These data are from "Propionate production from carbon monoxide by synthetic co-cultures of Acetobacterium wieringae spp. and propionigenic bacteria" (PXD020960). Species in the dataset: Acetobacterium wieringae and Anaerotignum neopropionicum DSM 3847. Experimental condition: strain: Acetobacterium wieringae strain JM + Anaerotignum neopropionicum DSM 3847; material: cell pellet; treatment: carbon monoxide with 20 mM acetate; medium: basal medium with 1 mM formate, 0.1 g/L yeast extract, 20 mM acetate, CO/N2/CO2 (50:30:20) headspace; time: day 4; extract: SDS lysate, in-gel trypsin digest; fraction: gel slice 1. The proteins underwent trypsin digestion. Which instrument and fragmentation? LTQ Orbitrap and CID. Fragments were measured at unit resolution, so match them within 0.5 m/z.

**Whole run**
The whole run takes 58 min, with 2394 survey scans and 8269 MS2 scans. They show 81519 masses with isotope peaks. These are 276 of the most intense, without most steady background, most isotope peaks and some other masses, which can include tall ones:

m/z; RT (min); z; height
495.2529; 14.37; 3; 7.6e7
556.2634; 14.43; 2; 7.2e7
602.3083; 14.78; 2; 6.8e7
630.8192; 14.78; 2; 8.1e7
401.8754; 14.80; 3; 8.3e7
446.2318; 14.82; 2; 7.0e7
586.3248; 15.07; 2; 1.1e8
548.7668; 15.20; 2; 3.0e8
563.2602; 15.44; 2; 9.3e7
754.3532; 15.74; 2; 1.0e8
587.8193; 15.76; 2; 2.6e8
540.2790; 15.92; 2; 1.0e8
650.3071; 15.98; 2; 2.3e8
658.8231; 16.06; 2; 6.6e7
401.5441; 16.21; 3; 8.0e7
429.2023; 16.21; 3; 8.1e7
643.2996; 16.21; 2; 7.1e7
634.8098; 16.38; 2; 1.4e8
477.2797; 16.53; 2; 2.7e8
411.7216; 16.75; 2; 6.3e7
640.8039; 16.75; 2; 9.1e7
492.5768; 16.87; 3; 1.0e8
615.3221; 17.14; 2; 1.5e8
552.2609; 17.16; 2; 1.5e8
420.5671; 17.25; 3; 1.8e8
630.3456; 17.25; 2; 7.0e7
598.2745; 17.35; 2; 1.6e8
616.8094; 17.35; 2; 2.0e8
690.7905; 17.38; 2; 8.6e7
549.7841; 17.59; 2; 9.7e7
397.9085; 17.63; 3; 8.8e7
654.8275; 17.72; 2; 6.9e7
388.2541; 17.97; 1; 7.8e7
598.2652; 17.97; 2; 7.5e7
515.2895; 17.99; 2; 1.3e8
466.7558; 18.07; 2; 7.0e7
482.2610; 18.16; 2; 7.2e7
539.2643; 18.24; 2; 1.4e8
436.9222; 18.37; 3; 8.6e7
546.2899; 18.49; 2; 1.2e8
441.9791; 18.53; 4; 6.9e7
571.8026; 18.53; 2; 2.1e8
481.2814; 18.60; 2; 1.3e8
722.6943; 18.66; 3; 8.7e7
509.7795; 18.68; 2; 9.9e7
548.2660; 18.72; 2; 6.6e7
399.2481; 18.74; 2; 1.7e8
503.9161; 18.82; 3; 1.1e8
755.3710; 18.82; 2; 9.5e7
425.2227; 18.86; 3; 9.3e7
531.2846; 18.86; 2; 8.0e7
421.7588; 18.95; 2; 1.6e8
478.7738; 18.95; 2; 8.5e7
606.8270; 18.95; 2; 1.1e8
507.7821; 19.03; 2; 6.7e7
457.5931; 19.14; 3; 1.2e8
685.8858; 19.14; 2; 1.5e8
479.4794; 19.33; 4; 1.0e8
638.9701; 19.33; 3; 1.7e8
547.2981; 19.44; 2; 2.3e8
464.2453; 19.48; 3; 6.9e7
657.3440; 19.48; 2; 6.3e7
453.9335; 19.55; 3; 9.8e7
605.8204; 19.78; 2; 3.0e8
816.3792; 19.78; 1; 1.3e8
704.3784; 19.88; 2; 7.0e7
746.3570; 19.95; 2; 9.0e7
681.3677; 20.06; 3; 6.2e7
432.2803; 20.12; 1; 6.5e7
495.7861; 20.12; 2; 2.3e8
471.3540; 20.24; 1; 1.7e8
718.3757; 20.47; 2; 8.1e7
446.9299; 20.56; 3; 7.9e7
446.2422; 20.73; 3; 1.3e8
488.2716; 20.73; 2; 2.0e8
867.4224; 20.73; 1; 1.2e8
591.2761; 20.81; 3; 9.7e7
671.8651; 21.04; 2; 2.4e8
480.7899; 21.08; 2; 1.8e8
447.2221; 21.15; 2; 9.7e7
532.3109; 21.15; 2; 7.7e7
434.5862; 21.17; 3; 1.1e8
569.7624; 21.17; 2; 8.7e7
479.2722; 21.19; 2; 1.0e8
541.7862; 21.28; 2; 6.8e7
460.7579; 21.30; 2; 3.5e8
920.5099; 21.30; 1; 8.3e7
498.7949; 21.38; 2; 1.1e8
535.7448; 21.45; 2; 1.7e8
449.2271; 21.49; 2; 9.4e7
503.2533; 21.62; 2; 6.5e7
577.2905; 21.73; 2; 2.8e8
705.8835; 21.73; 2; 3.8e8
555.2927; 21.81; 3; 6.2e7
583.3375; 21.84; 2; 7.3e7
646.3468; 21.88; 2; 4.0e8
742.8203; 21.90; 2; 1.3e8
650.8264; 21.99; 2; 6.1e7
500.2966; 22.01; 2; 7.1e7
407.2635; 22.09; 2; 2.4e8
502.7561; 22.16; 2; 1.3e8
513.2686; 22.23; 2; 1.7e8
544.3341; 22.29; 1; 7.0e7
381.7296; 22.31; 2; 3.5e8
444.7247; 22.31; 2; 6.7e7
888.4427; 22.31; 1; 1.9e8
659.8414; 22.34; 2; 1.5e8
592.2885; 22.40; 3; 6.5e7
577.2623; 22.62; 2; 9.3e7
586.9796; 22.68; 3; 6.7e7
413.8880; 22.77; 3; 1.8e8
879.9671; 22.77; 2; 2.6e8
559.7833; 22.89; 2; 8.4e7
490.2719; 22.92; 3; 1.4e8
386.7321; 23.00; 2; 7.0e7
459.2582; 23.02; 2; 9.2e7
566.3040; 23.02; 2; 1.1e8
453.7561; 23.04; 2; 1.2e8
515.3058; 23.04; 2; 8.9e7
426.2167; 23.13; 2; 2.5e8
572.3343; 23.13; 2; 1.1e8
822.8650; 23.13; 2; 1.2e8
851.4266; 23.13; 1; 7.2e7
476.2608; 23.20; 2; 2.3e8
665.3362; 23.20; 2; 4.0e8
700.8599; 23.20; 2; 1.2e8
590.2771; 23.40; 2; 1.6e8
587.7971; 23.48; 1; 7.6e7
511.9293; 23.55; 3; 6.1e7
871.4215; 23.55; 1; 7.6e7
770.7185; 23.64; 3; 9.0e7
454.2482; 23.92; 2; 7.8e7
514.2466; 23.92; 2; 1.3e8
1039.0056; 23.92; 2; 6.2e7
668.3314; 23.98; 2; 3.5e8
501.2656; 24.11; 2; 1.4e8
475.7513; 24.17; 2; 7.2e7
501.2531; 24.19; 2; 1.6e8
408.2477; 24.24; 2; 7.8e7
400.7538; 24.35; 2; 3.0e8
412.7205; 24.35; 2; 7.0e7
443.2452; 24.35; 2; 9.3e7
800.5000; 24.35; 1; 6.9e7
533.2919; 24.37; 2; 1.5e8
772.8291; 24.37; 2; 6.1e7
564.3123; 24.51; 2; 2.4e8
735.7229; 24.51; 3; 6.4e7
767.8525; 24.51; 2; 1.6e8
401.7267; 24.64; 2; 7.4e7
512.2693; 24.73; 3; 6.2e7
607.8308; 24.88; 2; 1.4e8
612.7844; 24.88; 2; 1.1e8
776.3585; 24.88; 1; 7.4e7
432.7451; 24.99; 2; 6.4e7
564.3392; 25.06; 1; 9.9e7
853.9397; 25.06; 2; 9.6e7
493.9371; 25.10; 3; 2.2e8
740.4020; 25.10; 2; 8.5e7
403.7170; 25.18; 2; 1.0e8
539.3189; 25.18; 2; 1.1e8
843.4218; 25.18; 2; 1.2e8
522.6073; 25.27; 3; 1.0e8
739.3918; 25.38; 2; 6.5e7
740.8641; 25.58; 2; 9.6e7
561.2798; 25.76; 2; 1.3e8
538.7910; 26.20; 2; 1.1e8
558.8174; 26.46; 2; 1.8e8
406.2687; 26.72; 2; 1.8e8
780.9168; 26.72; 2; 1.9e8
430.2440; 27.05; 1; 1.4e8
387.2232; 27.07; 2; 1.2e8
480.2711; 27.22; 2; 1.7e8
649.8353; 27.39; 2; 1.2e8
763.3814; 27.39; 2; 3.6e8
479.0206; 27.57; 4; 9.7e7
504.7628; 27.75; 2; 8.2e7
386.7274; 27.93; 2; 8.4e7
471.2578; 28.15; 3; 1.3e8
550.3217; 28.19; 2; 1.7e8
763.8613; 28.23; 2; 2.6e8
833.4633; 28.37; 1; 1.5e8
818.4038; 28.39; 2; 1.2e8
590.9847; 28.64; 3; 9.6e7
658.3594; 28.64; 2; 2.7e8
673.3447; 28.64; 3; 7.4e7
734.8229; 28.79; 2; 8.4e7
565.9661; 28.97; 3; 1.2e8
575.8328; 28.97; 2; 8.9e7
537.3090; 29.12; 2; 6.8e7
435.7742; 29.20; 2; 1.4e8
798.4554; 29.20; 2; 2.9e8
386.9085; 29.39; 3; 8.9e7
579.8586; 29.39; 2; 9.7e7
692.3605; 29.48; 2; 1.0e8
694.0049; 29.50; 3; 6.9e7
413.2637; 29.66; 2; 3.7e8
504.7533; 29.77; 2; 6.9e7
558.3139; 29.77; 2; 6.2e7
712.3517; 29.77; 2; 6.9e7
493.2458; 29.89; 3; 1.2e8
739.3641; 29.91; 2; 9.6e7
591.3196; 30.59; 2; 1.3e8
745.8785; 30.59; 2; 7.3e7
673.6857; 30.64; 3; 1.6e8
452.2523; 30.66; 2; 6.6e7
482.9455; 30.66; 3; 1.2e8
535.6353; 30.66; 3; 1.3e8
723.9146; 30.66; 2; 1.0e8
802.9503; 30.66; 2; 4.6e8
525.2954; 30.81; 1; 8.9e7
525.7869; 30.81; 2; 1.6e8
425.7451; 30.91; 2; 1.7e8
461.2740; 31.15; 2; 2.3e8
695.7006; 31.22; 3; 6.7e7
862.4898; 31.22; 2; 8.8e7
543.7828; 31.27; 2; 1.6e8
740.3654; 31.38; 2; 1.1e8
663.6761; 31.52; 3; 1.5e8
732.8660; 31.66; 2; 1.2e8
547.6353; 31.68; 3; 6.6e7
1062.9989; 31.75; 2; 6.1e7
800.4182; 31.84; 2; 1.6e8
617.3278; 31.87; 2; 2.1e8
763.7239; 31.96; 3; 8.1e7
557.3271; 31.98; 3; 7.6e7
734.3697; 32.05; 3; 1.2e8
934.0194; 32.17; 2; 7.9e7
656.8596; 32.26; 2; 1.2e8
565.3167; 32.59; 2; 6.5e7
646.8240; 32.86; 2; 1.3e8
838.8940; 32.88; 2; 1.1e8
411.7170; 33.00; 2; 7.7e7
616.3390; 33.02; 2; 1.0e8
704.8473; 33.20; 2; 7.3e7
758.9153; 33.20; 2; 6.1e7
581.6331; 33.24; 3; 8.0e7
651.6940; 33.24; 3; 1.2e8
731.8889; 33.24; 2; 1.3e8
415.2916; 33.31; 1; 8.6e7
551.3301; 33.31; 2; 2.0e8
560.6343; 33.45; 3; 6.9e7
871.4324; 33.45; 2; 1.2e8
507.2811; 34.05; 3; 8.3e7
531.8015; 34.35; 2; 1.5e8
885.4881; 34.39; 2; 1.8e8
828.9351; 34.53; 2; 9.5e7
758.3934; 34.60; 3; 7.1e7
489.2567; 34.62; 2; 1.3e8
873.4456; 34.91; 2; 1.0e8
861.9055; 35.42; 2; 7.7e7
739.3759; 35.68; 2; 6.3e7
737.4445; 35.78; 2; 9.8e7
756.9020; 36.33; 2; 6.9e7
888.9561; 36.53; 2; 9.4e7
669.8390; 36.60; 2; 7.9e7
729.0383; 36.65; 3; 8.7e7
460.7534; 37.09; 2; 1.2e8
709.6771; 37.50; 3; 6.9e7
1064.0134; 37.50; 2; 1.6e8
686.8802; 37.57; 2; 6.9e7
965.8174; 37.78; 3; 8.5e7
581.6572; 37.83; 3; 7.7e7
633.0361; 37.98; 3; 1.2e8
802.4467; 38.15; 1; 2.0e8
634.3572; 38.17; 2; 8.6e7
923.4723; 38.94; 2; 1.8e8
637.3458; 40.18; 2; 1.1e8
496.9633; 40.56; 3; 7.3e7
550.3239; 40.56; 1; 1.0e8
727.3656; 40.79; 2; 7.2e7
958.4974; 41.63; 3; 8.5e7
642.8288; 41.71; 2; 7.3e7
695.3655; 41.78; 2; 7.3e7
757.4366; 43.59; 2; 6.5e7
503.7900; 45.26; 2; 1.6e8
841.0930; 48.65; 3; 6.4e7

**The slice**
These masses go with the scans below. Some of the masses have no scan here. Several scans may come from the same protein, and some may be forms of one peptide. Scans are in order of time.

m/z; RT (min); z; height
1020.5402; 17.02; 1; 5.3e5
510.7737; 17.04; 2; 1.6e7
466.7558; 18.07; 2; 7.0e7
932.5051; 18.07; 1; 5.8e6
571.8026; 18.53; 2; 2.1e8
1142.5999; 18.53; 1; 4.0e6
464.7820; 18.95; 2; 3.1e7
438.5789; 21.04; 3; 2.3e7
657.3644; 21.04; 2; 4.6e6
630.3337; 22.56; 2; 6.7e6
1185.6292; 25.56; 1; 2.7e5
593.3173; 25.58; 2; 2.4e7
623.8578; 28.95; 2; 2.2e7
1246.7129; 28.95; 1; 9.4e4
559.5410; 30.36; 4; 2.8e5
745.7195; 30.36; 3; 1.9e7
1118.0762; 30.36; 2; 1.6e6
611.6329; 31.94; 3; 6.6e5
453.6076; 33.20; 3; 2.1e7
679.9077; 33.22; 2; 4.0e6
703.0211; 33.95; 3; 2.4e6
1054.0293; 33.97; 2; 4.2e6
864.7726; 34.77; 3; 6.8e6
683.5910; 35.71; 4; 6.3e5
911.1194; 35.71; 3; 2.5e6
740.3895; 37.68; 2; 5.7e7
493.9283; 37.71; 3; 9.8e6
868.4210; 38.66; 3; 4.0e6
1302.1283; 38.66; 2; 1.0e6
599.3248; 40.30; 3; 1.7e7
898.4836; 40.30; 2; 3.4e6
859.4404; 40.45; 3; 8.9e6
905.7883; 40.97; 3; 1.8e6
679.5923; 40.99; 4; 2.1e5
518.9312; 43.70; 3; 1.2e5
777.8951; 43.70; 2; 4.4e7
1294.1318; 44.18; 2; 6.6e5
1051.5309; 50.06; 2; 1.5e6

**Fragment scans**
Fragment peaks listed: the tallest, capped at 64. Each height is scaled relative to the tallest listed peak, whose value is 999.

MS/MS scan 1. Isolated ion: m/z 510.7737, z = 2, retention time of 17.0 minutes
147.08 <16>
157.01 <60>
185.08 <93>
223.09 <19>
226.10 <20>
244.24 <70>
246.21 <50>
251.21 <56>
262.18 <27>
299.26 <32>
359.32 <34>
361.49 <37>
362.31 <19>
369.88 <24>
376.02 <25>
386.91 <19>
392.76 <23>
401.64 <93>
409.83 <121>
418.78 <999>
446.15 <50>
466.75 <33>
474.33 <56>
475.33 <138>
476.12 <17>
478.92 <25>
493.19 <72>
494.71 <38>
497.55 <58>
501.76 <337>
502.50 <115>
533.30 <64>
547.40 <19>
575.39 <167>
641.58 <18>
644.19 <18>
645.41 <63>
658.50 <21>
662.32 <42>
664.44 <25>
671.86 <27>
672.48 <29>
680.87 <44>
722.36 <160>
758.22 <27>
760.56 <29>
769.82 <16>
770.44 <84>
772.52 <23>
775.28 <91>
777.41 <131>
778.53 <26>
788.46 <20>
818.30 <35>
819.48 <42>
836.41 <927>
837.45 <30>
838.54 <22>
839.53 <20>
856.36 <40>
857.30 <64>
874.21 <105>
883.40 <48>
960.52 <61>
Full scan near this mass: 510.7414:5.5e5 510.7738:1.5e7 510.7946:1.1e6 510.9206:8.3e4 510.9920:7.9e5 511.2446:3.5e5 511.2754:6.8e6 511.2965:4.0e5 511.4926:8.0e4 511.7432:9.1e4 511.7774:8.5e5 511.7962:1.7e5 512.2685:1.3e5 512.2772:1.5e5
Peak labels: 147.08 y1; 246.21 y2; 359.32 y3; 474.33 y4; 575.39 y5; 722.36 y6; 836.41 y7; 418.78 y7++; 475.33 y8++; 185.08 b2; 299.26 b3; 446.15 b4; 662.32 b6; 775.28 b7; 818.30 y7-H2O; 819.48 y7-NH3; 409.83 y7-H2O++; 856.36 b8-H2O; 857.30 b8-NH3; 501.76 p-H2O++; 837.45 y7 iso1
Candidate: ALNM(+15.99)TDIVK
Estimated confidence: 99%

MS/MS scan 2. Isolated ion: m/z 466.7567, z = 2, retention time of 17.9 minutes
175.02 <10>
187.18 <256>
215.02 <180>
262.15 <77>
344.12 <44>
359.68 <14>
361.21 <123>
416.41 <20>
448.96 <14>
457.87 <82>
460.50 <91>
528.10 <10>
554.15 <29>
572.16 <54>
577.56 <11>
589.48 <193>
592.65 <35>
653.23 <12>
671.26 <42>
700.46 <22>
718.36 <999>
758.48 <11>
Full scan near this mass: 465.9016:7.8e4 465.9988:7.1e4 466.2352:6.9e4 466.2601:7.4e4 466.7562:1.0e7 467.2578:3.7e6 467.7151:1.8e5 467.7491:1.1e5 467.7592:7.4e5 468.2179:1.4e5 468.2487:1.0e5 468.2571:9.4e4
Peak labels: 175.02 y1; 262.15 y2; 361.21 y3; 460.50 y4; 589.48 y5; 718.36 y6; 416.41 y7++; 215.02 b2; 671.26 b6; 700.46 y6-H2O; 554.15 b5-H2O; 187.18 a2; 457.87 p-H2O++
Candidate: TLEEVVSR
Estimated confidence: 99%

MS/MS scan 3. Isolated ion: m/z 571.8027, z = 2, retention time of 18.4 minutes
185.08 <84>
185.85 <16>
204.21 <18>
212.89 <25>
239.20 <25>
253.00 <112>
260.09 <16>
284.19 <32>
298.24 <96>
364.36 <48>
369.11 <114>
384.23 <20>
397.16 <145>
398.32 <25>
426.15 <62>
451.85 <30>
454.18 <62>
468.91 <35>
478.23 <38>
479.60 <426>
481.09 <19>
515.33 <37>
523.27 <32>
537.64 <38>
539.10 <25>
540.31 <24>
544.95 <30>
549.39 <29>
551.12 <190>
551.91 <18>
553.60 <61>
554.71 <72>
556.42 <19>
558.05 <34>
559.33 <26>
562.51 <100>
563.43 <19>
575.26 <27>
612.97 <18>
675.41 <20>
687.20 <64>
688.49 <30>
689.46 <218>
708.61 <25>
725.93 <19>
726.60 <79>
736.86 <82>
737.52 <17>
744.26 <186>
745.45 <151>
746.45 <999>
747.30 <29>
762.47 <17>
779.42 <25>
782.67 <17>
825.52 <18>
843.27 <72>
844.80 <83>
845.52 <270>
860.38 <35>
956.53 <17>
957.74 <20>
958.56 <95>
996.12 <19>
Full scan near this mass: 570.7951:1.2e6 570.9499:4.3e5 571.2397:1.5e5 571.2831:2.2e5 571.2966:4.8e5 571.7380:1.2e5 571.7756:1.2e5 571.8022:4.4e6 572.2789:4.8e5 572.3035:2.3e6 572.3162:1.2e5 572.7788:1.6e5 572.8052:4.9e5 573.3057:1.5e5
Peak labels: 204.21 y2; 364.36 y3; 478.23 y4; 575.26 y5; 689.46 y6; 746.45 y7; 845.52 y8; 958.56 y9; 479.60 y9++; 515.33 y10++; 185.08 b2; 298.24 b3; 397.16 b4; 454.18 b5; 779.42 b8; 398.32 b4 iso1; 747.30 y7 iso1
Candidate: IALVGNPNC(+57.02)GK
Estimated confidence: 99%

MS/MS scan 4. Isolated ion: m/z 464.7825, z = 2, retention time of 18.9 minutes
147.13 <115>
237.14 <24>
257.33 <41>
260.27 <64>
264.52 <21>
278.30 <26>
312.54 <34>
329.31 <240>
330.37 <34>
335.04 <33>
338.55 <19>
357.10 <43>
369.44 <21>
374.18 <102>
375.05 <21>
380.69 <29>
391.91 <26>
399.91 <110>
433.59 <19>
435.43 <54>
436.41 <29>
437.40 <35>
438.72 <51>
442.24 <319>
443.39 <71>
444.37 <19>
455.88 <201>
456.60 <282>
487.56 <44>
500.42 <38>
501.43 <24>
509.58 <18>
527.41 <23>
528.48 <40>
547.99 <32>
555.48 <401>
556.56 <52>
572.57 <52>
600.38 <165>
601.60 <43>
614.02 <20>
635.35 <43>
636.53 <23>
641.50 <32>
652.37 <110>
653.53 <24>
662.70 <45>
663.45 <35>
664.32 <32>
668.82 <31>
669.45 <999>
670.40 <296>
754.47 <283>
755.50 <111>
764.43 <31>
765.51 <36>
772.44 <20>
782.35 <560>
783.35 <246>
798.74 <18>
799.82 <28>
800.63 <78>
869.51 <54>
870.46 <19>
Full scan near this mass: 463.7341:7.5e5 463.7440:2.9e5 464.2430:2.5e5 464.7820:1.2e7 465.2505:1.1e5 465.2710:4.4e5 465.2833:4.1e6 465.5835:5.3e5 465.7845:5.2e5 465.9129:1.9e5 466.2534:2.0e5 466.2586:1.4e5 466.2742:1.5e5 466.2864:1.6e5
Peak labels: 147.13 y1; 260.27 y2; 374.18 y3; 600.38 y5; 772.44 y7; 329.31 b3; 442.24 b4; 555.48 b5; 669.45 b6; 782.35 b7; 652.37 b6-NH3; 764.43 b7-H2O; 765.51 b7-NH3; 754.47 y7-H2O or a7; 455.88 p-H2O++; 456.60 p-NH3++; 375.05 y3 iso1; 443.39 b4 iso1; 556.56 b5 iso1; 653.53 b6-NH3 iso1; 670.40 b6 iso1; 783.35 b7 iso1
Candidate: RGDLINIK
Estimated confidence: 99%

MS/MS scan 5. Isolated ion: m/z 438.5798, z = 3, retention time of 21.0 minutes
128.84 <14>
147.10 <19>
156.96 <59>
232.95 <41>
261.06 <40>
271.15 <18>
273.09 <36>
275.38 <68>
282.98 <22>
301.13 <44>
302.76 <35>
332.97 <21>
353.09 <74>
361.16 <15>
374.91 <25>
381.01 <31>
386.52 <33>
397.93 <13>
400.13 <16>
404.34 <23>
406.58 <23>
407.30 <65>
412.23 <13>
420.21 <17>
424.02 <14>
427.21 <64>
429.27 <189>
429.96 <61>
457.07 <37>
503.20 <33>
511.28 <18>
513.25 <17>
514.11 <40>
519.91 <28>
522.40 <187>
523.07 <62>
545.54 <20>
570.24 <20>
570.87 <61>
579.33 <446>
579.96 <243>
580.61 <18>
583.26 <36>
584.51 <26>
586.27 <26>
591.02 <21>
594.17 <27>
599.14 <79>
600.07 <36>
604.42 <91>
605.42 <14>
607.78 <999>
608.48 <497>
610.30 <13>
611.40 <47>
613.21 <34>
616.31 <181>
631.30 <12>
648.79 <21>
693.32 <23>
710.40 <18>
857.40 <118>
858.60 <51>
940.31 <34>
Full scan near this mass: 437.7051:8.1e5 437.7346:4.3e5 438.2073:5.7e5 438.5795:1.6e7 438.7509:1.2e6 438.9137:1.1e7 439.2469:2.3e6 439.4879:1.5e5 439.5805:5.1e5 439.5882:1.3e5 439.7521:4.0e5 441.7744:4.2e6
Peak labels: 275.38 y2; 404.34 y3; 503.20 y4; 604.42 y5; 857.40 y8; 429.27 y8++; 522.40 y9++; 579.33 y10++; 607.78 y11++; 156.96 b2; 457.07 b4; 611.40 b6; 584.51 b11++; 586.27 y5-H2O; 605.42 y5 iso1
Candidate: VGNWPGVTVEKK
Estimated confidence: 99%

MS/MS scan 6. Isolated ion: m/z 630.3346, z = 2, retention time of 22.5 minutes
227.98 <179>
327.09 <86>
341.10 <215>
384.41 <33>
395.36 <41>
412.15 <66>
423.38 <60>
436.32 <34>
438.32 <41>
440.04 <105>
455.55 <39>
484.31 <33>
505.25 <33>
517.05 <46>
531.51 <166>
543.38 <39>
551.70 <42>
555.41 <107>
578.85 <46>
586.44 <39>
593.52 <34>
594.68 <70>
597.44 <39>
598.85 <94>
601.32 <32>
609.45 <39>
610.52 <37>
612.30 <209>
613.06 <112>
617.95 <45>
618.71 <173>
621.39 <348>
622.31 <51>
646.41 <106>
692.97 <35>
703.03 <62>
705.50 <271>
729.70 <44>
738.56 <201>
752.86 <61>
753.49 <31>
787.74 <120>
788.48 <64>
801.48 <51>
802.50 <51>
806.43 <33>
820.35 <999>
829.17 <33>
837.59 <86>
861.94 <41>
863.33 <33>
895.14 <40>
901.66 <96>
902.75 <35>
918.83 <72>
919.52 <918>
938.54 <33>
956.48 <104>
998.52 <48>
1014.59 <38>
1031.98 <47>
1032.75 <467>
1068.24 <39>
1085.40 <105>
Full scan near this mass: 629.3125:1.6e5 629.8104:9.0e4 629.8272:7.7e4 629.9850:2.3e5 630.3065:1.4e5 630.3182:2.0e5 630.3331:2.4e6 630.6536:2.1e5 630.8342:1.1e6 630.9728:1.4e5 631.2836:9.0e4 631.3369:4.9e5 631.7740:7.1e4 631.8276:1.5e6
Peak labels: 531.51 y4; 705.50 y6; 820.35 y7; 919.52 y8; 1032.75 y9; 227.98 b2; 341.10 b3; 440.04 b4; 555.41 b5; 956.48 b9; 1085.40 b10; 601.32 y5-NH3; 802.50 y7-H2O; 1014.59 y9-H2O; 423.38 b4-NH3; 938.54 b9-H2O; 621.39 p-H2O++
Candidate: INIVDSSNIER
Estimated confidence: 99%

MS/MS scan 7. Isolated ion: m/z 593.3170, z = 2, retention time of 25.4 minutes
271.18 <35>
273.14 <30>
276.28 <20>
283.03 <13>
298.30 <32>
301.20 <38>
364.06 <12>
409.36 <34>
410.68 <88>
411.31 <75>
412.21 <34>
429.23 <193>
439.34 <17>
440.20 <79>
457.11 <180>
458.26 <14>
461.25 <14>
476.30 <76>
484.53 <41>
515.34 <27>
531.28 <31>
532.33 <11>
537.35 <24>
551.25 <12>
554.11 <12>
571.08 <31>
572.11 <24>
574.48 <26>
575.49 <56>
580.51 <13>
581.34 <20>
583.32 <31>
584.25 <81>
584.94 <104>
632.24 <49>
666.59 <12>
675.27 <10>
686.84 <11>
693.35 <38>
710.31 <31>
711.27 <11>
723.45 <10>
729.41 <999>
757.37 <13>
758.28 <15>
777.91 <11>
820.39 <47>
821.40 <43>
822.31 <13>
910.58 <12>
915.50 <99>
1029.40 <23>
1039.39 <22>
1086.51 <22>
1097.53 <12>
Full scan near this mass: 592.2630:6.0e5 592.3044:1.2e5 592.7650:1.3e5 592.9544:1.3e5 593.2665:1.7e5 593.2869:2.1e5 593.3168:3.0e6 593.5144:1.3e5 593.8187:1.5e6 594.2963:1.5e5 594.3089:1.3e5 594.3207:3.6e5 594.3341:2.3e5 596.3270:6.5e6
Against scan 5, the neutral mass is about 128.10 Da lighter. Recurring here: that scan's b4. Moved by the same mass, divided by the ion's charge: scan 5's y5 to 476.30 (y4 here), y8 to 729.41 (y7 here), y10++ to 515.34 (y9++ here).
Peak labels: 476.30 y4; 632.24 y6; 729.41 y7; 915.50 y8; 1029.40 y9; 515.34 y9++; 1086.51 y10; 271.18 b3; 457.11 b4; 710.31 b7; 1039.39 b10; 440.20 b4-NH3; 537.35 b5-NH3; 693.35 b7-NH3; 429.23 a4; 583.32 a6; 584.25 p-H2O++; 711.27 b7 iso1
Candidate: VGNWPGVTVEK
Estimated confidence: 99%

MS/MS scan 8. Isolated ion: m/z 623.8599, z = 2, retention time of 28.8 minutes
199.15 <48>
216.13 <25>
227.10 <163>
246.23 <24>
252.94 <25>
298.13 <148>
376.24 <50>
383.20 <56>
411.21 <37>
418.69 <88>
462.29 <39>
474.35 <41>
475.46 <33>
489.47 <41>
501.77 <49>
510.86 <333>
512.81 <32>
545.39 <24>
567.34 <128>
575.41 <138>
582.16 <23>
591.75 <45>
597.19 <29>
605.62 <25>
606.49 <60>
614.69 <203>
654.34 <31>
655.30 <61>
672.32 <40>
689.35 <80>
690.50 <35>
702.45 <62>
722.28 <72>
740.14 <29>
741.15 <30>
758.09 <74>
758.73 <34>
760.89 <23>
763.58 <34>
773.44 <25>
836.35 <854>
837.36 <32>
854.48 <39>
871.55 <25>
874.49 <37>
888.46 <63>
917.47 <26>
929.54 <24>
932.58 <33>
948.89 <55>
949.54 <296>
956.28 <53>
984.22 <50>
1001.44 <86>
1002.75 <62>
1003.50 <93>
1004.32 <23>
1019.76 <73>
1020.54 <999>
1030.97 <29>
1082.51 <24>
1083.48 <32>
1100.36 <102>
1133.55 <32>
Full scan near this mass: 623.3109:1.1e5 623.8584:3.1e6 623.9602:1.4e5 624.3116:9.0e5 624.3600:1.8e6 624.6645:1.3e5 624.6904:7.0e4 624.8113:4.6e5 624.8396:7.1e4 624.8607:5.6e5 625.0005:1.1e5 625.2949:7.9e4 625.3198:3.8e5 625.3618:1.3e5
Compared with scan 1, the neutral mass is about 226.17 Da heavier. The peaks in common include scan 1's y2, y4, y5, y6, y7 and y7++. Moved by the same mass: that scan's b2 to 411.21 (b4 here), b4 to 672.32 (b6 here), b6 to 888.46 (b8 here), b7 to 1001.44 (b9 here).
Peak labels: 246.23 y2; 474.35 y4; 575.41 y5; 722.28 y6; 836.35 y7; 418.69 y7++; 949.54 y8; 1020.54 y9; 510.86 y9++; 1133.55 y10; 567.34 y10++; 227.10 b2; 298.13 b3; 411.21 b4; 672.32 b6; 773.44 b7; 888.46 b8; 1001.44 b9; 1100.36 b10; 1003.50 y9-NH3; 654.34 b6-H2O; 655.30 b6-NH3; 1082.51 b10-H2O; 1083.48 b10-NH3; 199.15 a2; 383.20 a4; 614.69 p-H2O++; 837.36 y7 iso1; 1004.32 y9-NH3 iso1
Candidate: ILALNM(+15.99)TDIVK
Estimated confidence: 99%

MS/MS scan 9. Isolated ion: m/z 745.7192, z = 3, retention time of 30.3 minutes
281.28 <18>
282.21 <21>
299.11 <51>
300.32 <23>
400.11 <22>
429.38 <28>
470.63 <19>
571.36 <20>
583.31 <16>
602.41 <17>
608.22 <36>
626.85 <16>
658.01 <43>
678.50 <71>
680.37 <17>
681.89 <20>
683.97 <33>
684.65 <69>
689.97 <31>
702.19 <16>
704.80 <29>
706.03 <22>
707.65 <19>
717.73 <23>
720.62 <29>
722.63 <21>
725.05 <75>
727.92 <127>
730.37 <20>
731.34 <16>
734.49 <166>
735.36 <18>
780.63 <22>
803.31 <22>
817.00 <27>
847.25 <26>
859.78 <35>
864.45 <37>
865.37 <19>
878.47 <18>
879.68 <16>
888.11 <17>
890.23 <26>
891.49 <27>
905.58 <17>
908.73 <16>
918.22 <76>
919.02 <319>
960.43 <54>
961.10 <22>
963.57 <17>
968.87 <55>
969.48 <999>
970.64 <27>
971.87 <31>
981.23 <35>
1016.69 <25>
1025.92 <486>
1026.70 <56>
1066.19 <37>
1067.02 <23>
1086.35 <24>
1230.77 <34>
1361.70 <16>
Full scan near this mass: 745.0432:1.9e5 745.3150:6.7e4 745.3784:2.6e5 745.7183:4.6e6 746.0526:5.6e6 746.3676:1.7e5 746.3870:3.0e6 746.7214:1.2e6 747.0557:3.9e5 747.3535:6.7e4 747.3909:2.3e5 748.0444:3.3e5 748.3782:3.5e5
Peak labels: 890.23 y16++; 969.48 y18++; 1025.92 y19++; 299.11 b3; 400.11 b4; 689.97 b13++; 981.23 b19++; 282.21 b3-NH3
Candidate: NALTGSSQYVGNWPGVTVEKK
Estimated confidence: 90%

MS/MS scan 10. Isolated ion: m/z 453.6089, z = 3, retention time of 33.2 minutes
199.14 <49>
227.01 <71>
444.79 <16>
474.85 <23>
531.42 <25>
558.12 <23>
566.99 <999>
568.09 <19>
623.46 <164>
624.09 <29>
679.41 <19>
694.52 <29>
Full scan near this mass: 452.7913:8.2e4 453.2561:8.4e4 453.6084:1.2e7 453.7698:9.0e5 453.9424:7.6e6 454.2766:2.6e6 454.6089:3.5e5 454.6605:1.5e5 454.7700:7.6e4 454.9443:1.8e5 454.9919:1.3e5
Against scan 8, this peptide measures about 112.10 Da heavier. Recurring here: scan 8's b2. Moved by the same mass, divided by the ion's charge: scan 8's y7++ to 474.85 (y8++ here), y9++ to 566.99 (y10++ here), y10++ to 623.46 (y11++ here).
Peak labels: 474.85 y8++; 531.42 y9++; 566.99 y10++; 623.46 y11++; 227.01 b2; 199.14 a2
Candidate: ILALNMTDIVKK
Estimated confidence: 90%

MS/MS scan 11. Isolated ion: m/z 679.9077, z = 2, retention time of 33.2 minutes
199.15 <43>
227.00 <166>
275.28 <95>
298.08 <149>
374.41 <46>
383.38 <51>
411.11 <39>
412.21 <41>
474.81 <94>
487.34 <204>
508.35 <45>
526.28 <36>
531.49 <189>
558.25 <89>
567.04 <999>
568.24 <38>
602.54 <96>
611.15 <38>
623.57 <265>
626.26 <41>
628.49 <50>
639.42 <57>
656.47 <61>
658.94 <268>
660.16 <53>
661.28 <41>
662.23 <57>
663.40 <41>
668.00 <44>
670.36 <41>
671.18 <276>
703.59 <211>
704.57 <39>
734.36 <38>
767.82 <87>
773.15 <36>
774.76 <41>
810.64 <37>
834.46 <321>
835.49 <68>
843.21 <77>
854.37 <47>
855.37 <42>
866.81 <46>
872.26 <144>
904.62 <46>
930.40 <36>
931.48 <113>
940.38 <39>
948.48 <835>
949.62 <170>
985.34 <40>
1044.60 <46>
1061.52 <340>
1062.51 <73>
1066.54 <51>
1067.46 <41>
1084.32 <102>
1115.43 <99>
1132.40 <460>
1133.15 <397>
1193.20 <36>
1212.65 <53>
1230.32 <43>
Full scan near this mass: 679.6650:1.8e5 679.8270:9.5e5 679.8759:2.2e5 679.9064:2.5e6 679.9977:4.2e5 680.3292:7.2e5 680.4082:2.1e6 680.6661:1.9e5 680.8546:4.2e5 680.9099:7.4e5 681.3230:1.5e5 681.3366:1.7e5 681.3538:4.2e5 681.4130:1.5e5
Same neutral mass as scan 10, at another charge and at about the same time. Shared peaks include scan 10's b2, y8++, y9++, y10++ and y11++.
Peak labels: 275.28 y2; 374.41 y3; 487.34 y4; 602.54 y5; 703.59 y6; 834.46 y7; 948.48 y8; 474.81 y8++; 1061.52 y9; 531.49 y9++; 1132.40 y10; 567.04 y10++; 623.57 y11++; 227.00 b2; 298.08 b3; 411.11 b4; 656.47 b6; 872.26 b8; 985.34 b9; 1084.32 b10; 1212.65 b11; 930.40 y8-H2O; 931.48 y8-NH3; 1044.60 y9-NH3; 1115.43 y10-NH3; 508.35 b5-NH3; 639.42 b6-NH3; 854.37 b8-H2O; 1066.54 b10-H2O; 199.15 a2; 383.38 a4; 671.18 p-H2O++; 704.57 y6 iso1; 835.49 y7 iso1; 949.62 y8 iso1; 1062.51 y9 iso1
Candidate: ILALNMTDIVKK
Estimated confidence: 99%

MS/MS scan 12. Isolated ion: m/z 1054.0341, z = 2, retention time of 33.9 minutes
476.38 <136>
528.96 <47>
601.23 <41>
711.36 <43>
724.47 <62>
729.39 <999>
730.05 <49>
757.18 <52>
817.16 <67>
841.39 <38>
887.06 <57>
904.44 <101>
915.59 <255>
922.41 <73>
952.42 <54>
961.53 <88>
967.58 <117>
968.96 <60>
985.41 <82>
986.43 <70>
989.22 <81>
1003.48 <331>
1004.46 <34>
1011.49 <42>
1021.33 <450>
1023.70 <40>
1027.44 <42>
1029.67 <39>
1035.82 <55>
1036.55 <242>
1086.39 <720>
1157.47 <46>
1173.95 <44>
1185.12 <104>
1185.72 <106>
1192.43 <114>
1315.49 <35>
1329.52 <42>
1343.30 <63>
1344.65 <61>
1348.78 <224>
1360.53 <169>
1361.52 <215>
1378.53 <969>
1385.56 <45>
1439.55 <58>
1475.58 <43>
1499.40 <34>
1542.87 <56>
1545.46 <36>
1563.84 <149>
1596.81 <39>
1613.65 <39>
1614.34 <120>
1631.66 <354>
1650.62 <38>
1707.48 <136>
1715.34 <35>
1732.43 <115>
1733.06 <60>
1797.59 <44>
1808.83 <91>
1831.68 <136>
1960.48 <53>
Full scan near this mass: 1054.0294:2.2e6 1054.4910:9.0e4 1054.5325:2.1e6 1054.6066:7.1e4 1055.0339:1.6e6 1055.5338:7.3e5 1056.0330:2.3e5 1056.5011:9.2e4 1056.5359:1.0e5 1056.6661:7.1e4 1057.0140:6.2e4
Relative to scan 7, this peptide measures about 921.43 Da heavier. Recurring here: scan 7's y4, y7, y8, y9 and y10. Shifted by that mass: scan 7's b3 to 1192.43 (b12 here), b4 to 1378.53 (b13 here), b7 to 1631.66 (b16 here).
Peak labels: 476.38 y4; 729.39 y7; 915.59 y8; 1029.67 y9; 1086.39 y10; 1185.72 y11; 1348.78 y12; 1563.84 y14; 1650.62 y15; 1707.48 y16; 1808.83 y17; 961.53 y18++; 922.41 b9; 1021.33 b10; 1192.43 b12; 1378.53 b13; 1475.58 b14; 1631.66 b16; 1732.43 b17; 1831.68 b18; 711.36 y7-H2O; 1011.49 y9-H2O; 952.42 y18-H2O++; 904.44 b9-H2O; 1003.48 b10-H2O; 1360.53 b13-H2O; 1361.52 b13-NH3; 1613.65 b16-H2O
Candidate: NALTGSSQYVGNWPGVTVEK
Estimated confidence: 99%

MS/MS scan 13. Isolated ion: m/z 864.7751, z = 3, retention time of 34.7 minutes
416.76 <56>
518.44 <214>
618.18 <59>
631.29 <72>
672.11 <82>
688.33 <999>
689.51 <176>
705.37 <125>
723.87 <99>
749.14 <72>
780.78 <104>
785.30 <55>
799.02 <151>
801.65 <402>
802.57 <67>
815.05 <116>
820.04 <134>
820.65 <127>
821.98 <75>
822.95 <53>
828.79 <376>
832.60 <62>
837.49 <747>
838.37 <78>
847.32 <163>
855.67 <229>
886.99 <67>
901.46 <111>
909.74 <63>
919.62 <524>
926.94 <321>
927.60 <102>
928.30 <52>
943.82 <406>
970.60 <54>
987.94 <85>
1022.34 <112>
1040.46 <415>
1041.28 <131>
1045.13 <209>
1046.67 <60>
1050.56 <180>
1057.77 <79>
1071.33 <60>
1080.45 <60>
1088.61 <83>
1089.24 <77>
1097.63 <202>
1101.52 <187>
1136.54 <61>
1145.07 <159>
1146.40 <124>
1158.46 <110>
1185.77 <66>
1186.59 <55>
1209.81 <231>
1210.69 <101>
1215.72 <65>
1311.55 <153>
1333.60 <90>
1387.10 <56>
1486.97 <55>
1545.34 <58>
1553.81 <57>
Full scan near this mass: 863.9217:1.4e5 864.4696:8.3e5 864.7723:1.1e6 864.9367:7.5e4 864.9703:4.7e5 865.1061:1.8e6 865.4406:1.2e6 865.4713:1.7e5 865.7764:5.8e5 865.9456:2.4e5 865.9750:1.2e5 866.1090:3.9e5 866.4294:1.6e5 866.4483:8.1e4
Peak labels: 705.37 y6; 919.62 y8; 1146.40 y10; 1045.13 y18++; 1101.52 y19++; 1158.46 y20++; 1333.60 b11; 723.87 b12++; 780.78 b13++; 837.49 b14++; 886.99 b15++; 1088.61 b19++; 1145.07 b20++; 1209.81 b21++; 901.46 y8-H2O; 828.79 b14-H2O++; 987.94 y17++ or b17++
Candidate: NYLLNEKPDVM(+15.99)INIVDSSNIER
Estimated confidence: 99%

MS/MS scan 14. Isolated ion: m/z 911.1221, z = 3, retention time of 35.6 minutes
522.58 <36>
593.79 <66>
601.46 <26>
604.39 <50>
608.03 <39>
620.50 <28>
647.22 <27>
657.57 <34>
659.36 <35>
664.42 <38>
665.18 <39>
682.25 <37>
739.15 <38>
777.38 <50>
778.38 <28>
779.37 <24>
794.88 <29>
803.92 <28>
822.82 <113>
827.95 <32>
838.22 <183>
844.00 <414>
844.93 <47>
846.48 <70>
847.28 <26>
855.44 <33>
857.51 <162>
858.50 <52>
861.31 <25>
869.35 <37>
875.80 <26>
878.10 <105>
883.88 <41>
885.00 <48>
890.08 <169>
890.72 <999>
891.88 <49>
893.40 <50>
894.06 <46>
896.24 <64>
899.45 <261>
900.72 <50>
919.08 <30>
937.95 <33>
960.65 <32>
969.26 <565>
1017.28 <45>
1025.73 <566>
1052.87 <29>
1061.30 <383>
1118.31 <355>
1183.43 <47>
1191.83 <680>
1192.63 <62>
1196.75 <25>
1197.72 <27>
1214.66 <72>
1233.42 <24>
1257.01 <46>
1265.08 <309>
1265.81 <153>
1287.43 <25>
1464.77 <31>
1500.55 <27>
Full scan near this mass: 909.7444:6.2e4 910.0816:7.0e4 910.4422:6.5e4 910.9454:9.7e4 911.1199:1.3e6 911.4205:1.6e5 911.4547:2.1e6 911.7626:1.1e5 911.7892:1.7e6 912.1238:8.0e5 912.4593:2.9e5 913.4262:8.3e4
Relative to scan 9, the neutral mass is about 496.21 Da heavier. Shared peaks include scan 9's y16++, y18++ and y19++. Moved by the same mass, divided by the ion's charge: that scan's b13++ to 937.95 (b17++ here).
Peak labels: 604.39 y5; 857.51 y8; 1214.66 y11; 657.57 y12++; 739.15 y13++; 846.48 y15++; 890.08 y16++; 969.26 y18++; 1025.73 y19++; 1061.30 y20++; 1118.31 y21++; 1191.83 y22++; 1265.08 y23++; 844.00 y23+++; 682.25 b6; 937.95 b17++; 777.38 b7-H2O; 858.50 y8 iso1
Candidate: TTM(+15.99)FNALTGSSQYVGNWPGVTVEKK
Estimated confidence: 99%

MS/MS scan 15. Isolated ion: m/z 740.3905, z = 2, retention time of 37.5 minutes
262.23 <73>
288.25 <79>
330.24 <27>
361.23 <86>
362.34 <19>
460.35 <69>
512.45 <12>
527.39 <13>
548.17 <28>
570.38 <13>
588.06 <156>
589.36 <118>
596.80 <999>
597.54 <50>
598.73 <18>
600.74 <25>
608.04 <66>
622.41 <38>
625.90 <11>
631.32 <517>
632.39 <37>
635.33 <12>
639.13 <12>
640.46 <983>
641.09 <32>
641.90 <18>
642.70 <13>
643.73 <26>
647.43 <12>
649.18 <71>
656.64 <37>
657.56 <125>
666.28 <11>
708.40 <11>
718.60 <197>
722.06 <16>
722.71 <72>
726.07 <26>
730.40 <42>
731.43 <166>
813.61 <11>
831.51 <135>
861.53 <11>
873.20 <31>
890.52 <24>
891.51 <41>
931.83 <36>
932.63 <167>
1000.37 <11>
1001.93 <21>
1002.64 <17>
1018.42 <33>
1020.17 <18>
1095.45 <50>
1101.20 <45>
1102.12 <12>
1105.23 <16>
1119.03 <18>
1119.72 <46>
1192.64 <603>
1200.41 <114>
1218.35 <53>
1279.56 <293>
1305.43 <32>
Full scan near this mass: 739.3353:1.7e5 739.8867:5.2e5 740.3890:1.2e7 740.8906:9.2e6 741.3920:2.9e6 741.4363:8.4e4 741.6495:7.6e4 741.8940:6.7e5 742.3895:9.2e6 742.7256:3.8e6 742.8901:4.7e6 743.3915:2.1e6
Relative to scan 2, the neutral mass is about 547.27 Da heavier. The peaks in common include that scan's y2, y3, y4, y5 and y6.
Peak labels: 262.23 y2; 361.23 y3; 460.35 y4; 589.36 y5; 718.60 y6; 831.51 y7; 932.63 y8; 1095.45 y9; 1192.64 y10; 596.80 y10++; 1279.56 y11; 640.46 y11++; 288.25 b3; 548.17 b5; 649.18 b6; 891.51 b8; 1119.72 b10; 588.06 y10-H2O++; 1200.41 b11-H2O; 631.32 b6-H2O or y11-H2O++; 731.43 p-H2O++; 362.34 y3 iso1
Candidate: SLSPYTLEEVVSR
Estimated confidence: 99%

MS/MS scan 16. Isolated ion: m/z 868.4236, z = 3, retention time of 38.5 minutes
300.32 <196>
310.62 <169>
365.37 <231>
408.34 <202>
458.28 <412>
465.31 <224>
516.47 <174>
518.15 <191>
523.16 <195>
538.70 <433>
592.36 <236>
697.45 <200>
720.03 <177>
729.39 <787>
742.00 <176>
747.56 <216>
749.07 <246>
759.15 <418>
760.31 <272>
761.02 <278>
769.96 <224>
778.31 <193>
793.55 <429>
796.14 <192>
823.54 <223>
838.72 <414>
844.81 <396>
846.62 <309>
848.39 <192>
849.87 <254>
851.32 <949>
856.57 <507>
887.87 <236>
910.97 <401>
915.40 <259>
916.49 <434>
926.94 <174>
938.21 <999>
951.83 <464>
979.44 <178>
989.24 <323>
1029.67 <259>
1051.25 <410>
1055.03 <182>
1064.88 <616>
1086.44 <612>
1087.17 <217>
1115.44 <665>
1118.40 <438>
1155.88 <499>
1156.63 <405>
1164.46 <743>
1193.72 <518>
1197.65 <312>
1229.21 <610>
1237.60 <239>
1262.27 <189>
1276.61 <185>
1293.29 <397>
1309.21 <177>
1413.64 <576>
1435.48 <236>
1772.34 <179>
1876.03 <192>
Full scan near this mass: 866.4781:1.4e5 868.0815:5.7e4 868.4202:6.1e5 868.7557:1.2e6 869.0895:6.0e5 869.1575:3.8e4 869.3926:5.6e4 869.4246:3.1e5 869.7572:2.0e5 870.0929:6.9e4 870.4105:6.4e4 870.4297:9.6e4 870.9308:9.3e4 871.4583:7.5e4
Relative to scan 14, the neutral mass is about 128.10 Da lighter. Shared peaks include scan 14's b17++. Moved by the same mass: scan 14's y8 to 729.39 (y7 here), y11 to 1086.44 (y10 here).
Peak labels: 729.39 y7; 365.37 y7++; 915.40 y8; 1029.67 y9; 1086.44 y10; 759.15 b14++; 844.81 b16++; 938.21 b17++; 1064.88 b20++; 1115.44 b21++; 1164.46 b22++; 1229.21 b23++; 778.31 b7-NH3; 1237.60 b12-H2O; 1155.88 b22-H2O++; 458.28 y8++ or y4-H2O
Candidate: TTM(+15.99)FNALTGSSQYVGNWPGVTVEK
Estimated confidence: 60%

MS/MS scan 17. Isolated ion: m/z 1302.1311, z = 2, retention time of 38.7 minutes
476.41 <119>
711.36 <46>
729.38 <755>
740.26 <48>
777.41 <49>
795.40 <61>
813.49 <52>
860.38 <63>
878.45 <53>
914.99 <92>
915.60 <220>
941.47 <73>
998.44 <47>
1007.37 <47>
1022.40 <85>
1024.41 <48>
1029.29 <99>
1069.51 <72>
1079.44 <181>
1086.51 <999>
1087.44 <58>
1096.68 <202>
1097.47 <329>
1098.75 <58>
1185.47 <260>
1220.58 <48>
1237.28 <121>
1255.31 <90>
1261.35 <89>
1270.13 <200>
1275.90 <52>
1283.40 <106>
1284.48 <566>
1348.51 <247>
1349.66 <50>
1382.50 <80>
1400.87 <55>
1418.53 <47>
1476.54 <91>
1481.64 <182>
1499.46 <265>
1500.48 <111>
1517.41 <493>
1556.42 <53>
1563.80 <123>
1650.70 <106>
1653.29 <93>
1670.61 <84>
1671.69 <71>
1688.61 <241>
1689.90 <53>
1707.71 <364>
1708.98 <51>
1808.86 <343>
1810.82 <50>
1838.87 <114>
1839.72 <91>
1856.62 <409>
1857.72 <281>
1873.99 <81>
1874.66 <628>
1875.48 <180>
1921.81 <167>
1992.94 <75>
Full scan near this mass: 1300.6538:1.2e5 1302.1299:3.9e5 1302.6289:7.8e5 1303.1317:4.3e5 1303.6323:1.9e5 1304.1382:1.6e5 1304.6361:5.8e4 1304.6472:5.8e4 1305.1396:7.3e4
Compared with scan 14, the neutral mass is about 128.10 Da lighter. Shifted by that mass: that scan's y5 to 476.41 (y4 here), y8 to 729.38 (y7 here), y11 to 1086.51 (y10 here).
Peak labels: 476.41 y4; 729.38 y7; 915.60 y8; 1029.29 y9; 1086.51 y10; 1185.47 y11; 1348.51 y12; 1476.54 y13; 1563.80 y14; 1650.70 y15; 1707.71 y16; 1808.86 y17; 1921.81 y18; 1992.94 y19; 795.40 b7; 1255.31 b12; 1418.53 b13; 1517.41 b14; 1688.61 b16; 1874.66 b17; 711.36 y7-H2O; 1069.51 y10-NH3; 1689.90 y16-H2O; 777.41 b7-H2O; 878.45 b8-H2O; 1022.40 b10-H2O; 1237.28 b12-H2O; 1499.46 b14-H2O; 1556.42 b15-H2O; 1670.61 b16-H2O; 1856.62 b17-H2O; 1087.44 y10 iso1; 1349.66 y12 iso1; 1500.48 b14-H2O iso1; 1875.48 b17 iso1
Candidate: TTM(+15.99)FNALTGSSQYVGNWPGVTVEK
Estimated confidence: 99%

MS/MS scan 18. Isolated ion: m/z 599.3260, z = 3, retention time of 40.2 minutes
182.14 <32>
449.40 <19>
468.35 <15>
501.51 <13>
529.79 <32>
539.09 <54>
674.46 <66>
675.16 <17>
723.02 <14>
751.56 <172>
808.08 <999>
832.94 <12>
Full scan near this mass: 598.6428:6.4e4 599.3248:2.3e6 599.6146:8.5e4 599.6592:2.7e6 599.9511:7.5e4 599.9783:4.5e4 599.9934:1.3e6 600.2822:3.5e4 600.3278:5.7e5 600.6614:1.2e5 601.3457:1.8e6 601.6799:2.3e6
Peak labels: 182.14 y1; 674.46 b12++; 751.56 b14++; 808.08 b15++; 539.09 b15+++
Candidate: LKGHNDVEIIDLPGIY
Estimated confidence: 90%

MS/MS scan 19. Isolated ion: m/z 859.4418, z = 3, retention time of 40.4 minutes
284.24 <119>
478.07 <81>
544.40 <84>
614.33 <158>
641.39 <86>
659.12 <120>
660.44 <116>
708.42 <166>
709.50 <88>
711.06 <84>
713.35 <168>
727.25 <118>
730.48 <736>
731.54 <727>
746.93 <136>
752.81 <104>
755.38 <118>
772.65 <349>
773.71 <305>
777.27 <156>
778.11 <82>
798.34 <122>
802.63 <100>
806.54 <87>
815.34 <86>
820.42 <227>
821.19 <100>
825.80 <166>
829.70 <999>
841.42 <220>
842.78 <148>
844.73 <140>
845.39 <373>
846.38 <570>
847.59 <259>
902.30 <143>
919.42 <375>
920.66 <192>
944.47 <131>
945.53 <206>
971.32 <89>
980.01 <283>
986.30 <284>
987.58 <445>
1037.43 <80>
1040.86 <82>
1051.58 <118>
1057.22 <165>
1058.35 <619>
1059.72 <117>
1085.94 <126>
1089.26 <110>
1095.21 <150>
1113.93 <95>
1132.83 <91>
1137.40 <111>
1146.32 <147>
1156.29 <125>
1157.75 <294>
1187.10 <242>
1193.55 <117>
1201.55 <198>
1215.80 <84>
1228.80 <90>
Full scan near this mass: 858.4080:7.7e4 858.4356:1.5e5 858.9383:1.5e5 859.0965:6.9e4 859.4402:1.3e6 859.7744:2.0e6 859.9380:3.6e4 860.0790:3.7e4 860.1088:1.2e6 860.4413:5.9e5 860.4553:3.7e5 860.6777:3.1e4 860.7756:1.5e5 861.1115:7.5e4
Relative to scan 13, the neutral mass is about 16.00 Da lighter. The peaks in common include scan 13's y8. Shifted by that mass, divided by the ion's charge: scan 13's b13++ to 772.65, b14++ to 829.70, b20++ to 1137.40, b21++ to 1201.55, y18++ to 1037.43.
Peak labels: 820.42 y7; 919.42 y8; 1037.43 y18++; 544.40 b9++; 772.65 b13++; 829.70 b14++; 1137.40 b20++; 1201.55 b21++; 980.01 y17++ or b17++
Candidate: NYLLNEKPDVMINIVDSSNIER
Estimated confidence: 99%

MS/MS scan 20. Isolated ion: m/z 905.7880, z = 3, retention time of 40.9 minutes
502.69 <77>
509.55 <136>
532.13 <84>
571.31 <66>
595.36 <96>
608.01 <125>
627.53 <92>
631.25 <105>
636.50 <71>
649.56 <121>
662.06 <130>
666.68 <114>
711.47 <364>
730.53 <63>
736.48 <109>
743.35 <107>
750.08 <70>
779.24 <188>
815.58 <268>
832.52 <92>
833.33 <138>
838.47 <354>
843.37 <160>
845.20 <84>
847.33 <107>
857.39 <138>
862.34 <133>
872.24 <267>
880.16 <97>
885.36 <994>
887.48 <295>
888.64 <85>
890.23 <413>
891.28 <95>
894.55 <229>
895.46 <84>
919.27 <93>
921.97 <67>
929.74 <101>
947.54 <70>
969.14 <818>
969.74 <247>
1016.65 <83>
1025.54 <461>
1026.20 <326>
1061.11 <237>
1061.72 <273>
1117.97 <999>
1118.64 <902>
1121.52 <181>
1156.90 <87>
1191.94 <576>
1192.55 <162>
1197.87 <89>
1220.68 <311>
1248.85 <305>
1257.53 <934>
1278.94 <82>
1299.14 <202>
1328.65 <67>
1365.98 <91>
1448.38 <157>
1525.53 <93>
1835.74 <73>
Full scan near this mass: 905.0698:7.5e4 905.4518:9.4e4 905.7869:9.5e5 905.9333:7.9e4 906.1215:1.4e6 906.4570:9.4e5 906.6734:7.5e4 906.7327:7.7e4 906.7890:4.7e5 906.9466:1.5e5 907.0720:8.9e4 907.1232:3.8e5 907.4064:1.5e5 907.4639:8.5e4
Against scan 14, this peptide measures about 16.00 Da lighter. Recurring here: that scan's y8, y16++, y18++, y19++, y20++, y21++ and y22++. Moved by the same mass, divided by the ion's charge: that scan's b17++ to 929.74, y23++ to 1257.53, y23+++ to 838.47.
Peak labels: 857.39 y8; 608.01 y11++; 890.23 y16++; 1835.74 y17; 969.14 y18++; 1025.54 y19++; 1061.11 y20++; 1117.97 y21++; 1191.94 y22++; 1257.53 y23++; 838.47 y23+++; 872.24 y24+++; 595.36 b5; 779.24 b7; 929.74 b17++; 1156.90 b22++; 743.35 y7-NH3; 1016.65 y19-H2O++; 862.34 b8-H2O
Candidate: TTMFNALTGSSQYVGNWPGVTVEKK
Estimated confidence: 90%

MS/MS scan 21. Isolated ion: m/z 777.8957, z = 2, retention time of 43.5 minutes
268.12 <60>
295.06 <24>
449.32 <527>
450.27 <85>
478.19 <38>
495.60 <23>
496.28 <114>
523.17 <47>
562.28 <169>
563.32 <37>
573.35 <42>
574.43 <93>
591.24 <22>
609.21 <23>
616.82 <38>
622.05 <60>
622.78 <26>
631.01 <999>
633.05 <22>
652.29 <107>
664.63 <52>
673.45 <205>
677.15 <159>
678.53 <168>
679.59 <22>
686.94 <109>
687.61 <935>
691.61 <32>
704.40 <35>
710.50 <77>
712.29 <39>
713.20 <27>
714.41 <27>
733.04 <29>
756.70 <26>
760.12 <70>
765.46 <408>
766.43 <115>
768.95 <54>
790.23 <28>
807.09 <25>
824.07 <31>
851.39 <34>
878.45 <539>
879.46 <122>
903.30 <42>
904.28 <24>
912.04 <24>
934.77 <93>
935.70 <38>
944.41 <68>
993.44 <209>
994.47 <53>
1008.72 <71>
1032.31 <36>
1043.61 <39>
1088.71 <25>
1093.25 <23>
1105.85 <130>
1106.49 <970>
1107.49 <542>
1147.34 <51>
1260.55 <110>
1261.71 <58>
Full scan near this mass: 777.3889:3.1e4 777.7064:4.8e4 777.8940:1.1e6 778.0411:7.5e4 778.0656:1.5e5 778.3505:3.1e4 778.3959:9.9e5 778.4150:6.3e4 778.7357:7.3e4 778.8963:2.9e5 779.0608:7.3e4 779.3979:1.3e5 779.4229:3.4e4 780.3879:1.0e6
Peak labels: 295.06 y2; 449.32 y4; 562.28 y5; 677.15 y6; 523.17 b5; 652.29 b6; 765.46 b7; 878.45 b8; 993.44 b9; 1106.49 b10; 1260.55 b12; 631.01 b12++; 687.61 b13++; 768.95 p-H2O++; 450.27 y4 iso1; 563.32 y5 iso1; 766.43 b7 iso1; 879.46 b8 iso1; 994.47 b9 iso1; 1107.49 b10 iso1; 1261.71 b12 iso1
Candidate: GHNDVEIIDLPGIY
Estimated confidence: 99%

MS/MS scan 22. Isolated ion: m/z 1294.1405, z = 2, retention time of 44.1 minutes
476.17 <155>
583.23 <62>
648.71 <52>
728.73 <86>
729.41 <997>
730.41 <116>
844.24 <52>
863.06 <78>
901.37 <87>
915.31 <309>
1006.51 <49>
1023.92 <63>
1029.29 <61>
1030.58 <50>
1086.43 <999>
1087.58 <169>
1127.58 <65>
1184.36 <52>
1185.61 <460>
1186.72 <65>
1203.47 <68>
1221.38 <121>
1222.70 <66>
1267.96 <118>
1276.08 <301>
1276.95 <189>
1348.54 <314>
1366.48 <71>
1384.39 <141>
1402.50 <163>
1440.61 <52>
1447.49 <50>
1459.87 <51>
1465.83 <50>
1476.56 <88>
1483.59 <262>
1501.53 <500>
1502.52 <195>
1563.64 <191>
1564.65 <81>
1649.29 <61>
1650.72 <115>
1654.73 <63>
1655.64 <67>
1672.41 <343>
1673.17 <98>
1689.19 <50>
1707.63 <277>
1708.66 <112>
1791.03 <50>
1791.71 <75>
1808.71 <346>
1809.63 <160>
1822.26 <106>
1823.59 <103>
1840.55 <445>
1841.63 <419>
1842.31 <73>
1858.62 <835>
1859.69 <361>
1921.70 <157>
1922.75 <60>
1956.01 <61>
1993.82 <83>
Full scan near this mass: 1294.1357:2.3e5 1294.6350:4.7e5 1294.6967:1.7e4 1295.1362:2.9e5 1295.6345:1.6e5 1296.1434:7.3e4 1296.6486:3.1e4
Compared with scan 17, this peptide measures about 15.98 Da lighter. The peaks in common include scan 17's y11, y12, y13, y14, y15, y16, y17 and y18. Moved by the same mass: that scan's b13 to 1402.50, b14 to 1501.53, b17 to 1858.62.
Peak labels: 476.17 y4; 729.41 y7; 915.31 y8; 1029.29 y9; 1086.43 y10; 1185.61 y11; 1348.54 y12; 1476.56 y13; 1563.64 y14; 1650.72 y15; 1707.63 y16; 1808.71 y17; 1921.70 y18; 1127.58 y21++; 1402.50 b13; 1501.53 b14; 1858.62 b17; 1791.71 y17-NH3; 1221.38 b12-H2O; 1384.39 b13-H2O; 1483.59 b14-H2O; 1654.73 b16-H2O; 730.41 y7 iso1; 1087.58 y10 iso1; 1186.72 y11 iso1; 1502.52 b14 iso1; 1564.65 y14 iso1; 1708.66 y16 iso1; 1809.63 y17 iso1; 1859.69 b17 iso1; 1922.75 y18 iso1
Candidate: TTMFNALTGSSQYVGNWPGVTVEK
Estimated confidence: 90%

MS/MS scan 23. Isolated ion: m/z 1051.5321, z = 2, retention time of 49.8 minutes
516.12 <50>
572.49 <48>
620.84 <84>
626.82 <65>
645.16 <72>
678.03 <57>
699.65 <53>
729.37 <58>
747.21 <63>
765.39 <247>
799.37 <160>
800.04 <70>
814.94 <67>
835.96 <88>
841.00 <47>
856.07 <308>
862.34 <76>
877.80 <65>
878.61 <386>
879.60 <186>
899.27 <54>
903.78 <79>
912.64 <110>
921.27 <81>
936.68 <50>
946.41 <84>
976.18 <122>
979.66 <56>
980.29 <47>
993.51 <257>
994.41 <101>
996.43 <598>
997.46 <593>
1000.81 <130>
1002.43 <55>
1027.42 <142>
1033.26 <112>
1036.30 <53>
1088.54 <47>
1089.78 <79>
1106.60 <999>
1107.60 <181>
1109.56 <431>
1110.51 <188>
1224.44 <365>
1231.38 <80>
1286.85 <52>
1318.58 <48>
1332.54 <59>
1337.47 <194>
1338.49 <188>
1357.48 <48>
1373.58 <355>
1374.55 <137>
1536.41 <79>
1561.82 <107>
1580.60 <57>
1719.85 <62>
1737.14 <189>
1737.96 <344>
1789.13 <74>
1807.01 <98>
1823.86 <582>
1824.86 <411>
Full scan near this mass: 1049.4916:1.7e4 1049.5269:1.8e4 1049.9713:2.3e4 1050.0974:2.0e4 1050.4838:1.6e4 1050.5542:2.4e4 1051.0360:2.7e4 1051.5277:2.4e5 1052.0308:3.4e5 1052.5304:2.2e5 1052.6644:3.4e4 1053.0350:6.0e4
Relative to scan 21, the neutral mass is about 547.27 Da heavier. Shared peaks include scan 21's b7, b8, b9 and b10. Moved by the same mass: scan 21's y4 to 996.43 (y9 here), y5 to 1109.56 (y10 here), y6 to 1224.44 (y11 here).
Peak labels: 729.37 y6; 899.27 y8; 996.43 y9; 1109.56 y10; 1224.44 y11; 1337.47 y12; 765.39 b7; 878.61 b8; 993.51 b9; 1106.60 b10; 1373.58 b13; 1823.86 b17; 912.64 b17++; 1561.82 y14-H2O; 747.21 b7-H2O; 1088.54 b10-H2O; 1719.85 b16-NH3; 1807.01 b17-NH3; 879.60 b8 iso1; 994.41 b9 iso1; 1107.60 b10 iso1; 1110.51 y10 iso1; 1338.49 y12 iso1; 1374.55 b13 iso1; 1824.86 b17 iso1
Candidate: GHNDVEIIDLPGIYSLSPY
Estimated confidence: 99%

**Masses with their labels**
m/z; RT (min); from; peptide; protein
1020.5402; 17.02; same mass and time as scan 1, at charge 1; ALNM(+15.99)TDIVK; feoB
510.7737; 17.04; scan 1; ALNM(+15.99)TDIVK; feoB
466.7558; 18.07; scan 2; TLEEVVSR; feoB
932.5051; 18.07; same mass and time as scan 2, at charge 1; TLEEVVSR; feoB
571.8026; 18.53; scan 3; IALVGNPNC(+57.02)GK; feoB
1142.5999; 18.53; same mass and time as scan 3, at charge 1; IALVGNPNC(+57.02)GK; feoB
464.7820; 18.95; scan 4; RGDLINIK; feoB
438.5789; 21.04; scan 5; VGNWPGVTVEKK; feoB
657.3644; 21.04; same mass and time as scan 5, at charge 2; VGNWPGVTVEKK; feoB
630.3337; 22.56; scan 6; INIVDSSNIER; feoB
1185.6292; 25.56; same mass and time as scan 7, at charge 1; VGNWPGVTVEK; feoB
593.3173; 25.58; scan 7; VGNWPGVTVEK; feoB
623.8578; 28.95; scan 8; ILALNM(+15.99)TDIVK; feoB
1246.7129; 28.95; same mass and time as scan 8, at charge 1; ILALNM(+15.99)TDIVK; feoB
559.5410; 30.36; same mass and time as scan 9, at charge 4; NALTGSSQYVGNWPGVTVEKK; feoB
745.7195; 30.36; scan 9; NALTGSSQYVGNWPGVTVEKK; feoB
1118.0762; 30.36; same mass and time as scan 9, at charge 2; NALTGSSQYVGNWPGVTVEKK; feoB
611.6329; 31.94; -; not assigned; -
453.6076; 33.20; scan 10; ILALNMTDIVKK; feoB
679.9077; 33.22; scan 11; ILALNMTDIVKK; feoB
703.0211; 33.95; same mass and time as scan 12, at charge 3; NALTGSSQYVGNWPGVTVEK; feoB
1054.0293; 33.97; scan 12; NALTGSSQYVGNWPGVTVEK; feoB
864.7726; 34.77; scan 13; NYLLNEKPDVM(+15.99)INIVDSSNIER; feoB
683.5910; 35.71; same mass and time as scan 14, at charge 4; TTM(+15.99)FNALTGSSQYVGNWPGVTVEKK; feoB
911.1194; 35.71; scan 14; TTM(+15.99)FNALTGSSQYVGNWPGVTVEKK; feoB
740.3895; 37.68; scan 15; SLSPYTLEEVVSR; feoB
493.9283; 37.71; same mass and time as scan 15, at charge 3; SLSPYTLEEVVSR; feoB
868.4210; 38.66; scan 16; TTM(+15.99)FNALTGSSQYVGNWPGVTVEK (uncertain); feoB, if the peptide is right
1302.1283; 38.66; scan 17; TTM(+15.99)FNALTGSSQYVGNWPGVTVEK; feoB
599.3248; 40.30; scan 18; LKGHNDVEIIDLPGIY; feoB
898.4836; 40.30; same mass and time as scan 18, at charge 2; LKGHNDVEIIDLPGIY; feoB
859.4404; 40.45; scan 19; NYLLNEKPDVMINIVDSSNIER; feoB
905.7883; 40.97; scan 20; TTMFNALTGSSQYVGNWPGVTVEKK; feoB
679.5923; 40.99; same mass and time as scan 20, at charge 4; TTMFNALTGSSQYVGNWPGVTVEKK; feoB
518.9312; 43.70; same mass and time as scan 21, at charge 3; GHNDVEIIDLPGIY; feoB
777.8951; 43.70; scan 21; GHNDVEIIDLPGIY; feoB
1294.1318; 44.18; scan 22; TTMFNALTGSSQYVGNWPGVTVEK; feoB
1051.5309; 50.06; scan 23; GHNDVEIIDLPGIYSLSPY; feoB

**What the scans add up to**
- Scans 1, 2, 3, 4, 5, 6, 7, 8, 9, 10, 11, 12, 13, 14, 15, 17, 18, 19, 20, 21, 22 and 23: 18 peptides of Ferrous iron transport protein B (feoB, A0ABY6HAG4). These scans cover residues 5-40, 44-94 and 110-129 of its 713 residues. Scan 16 may belong here too.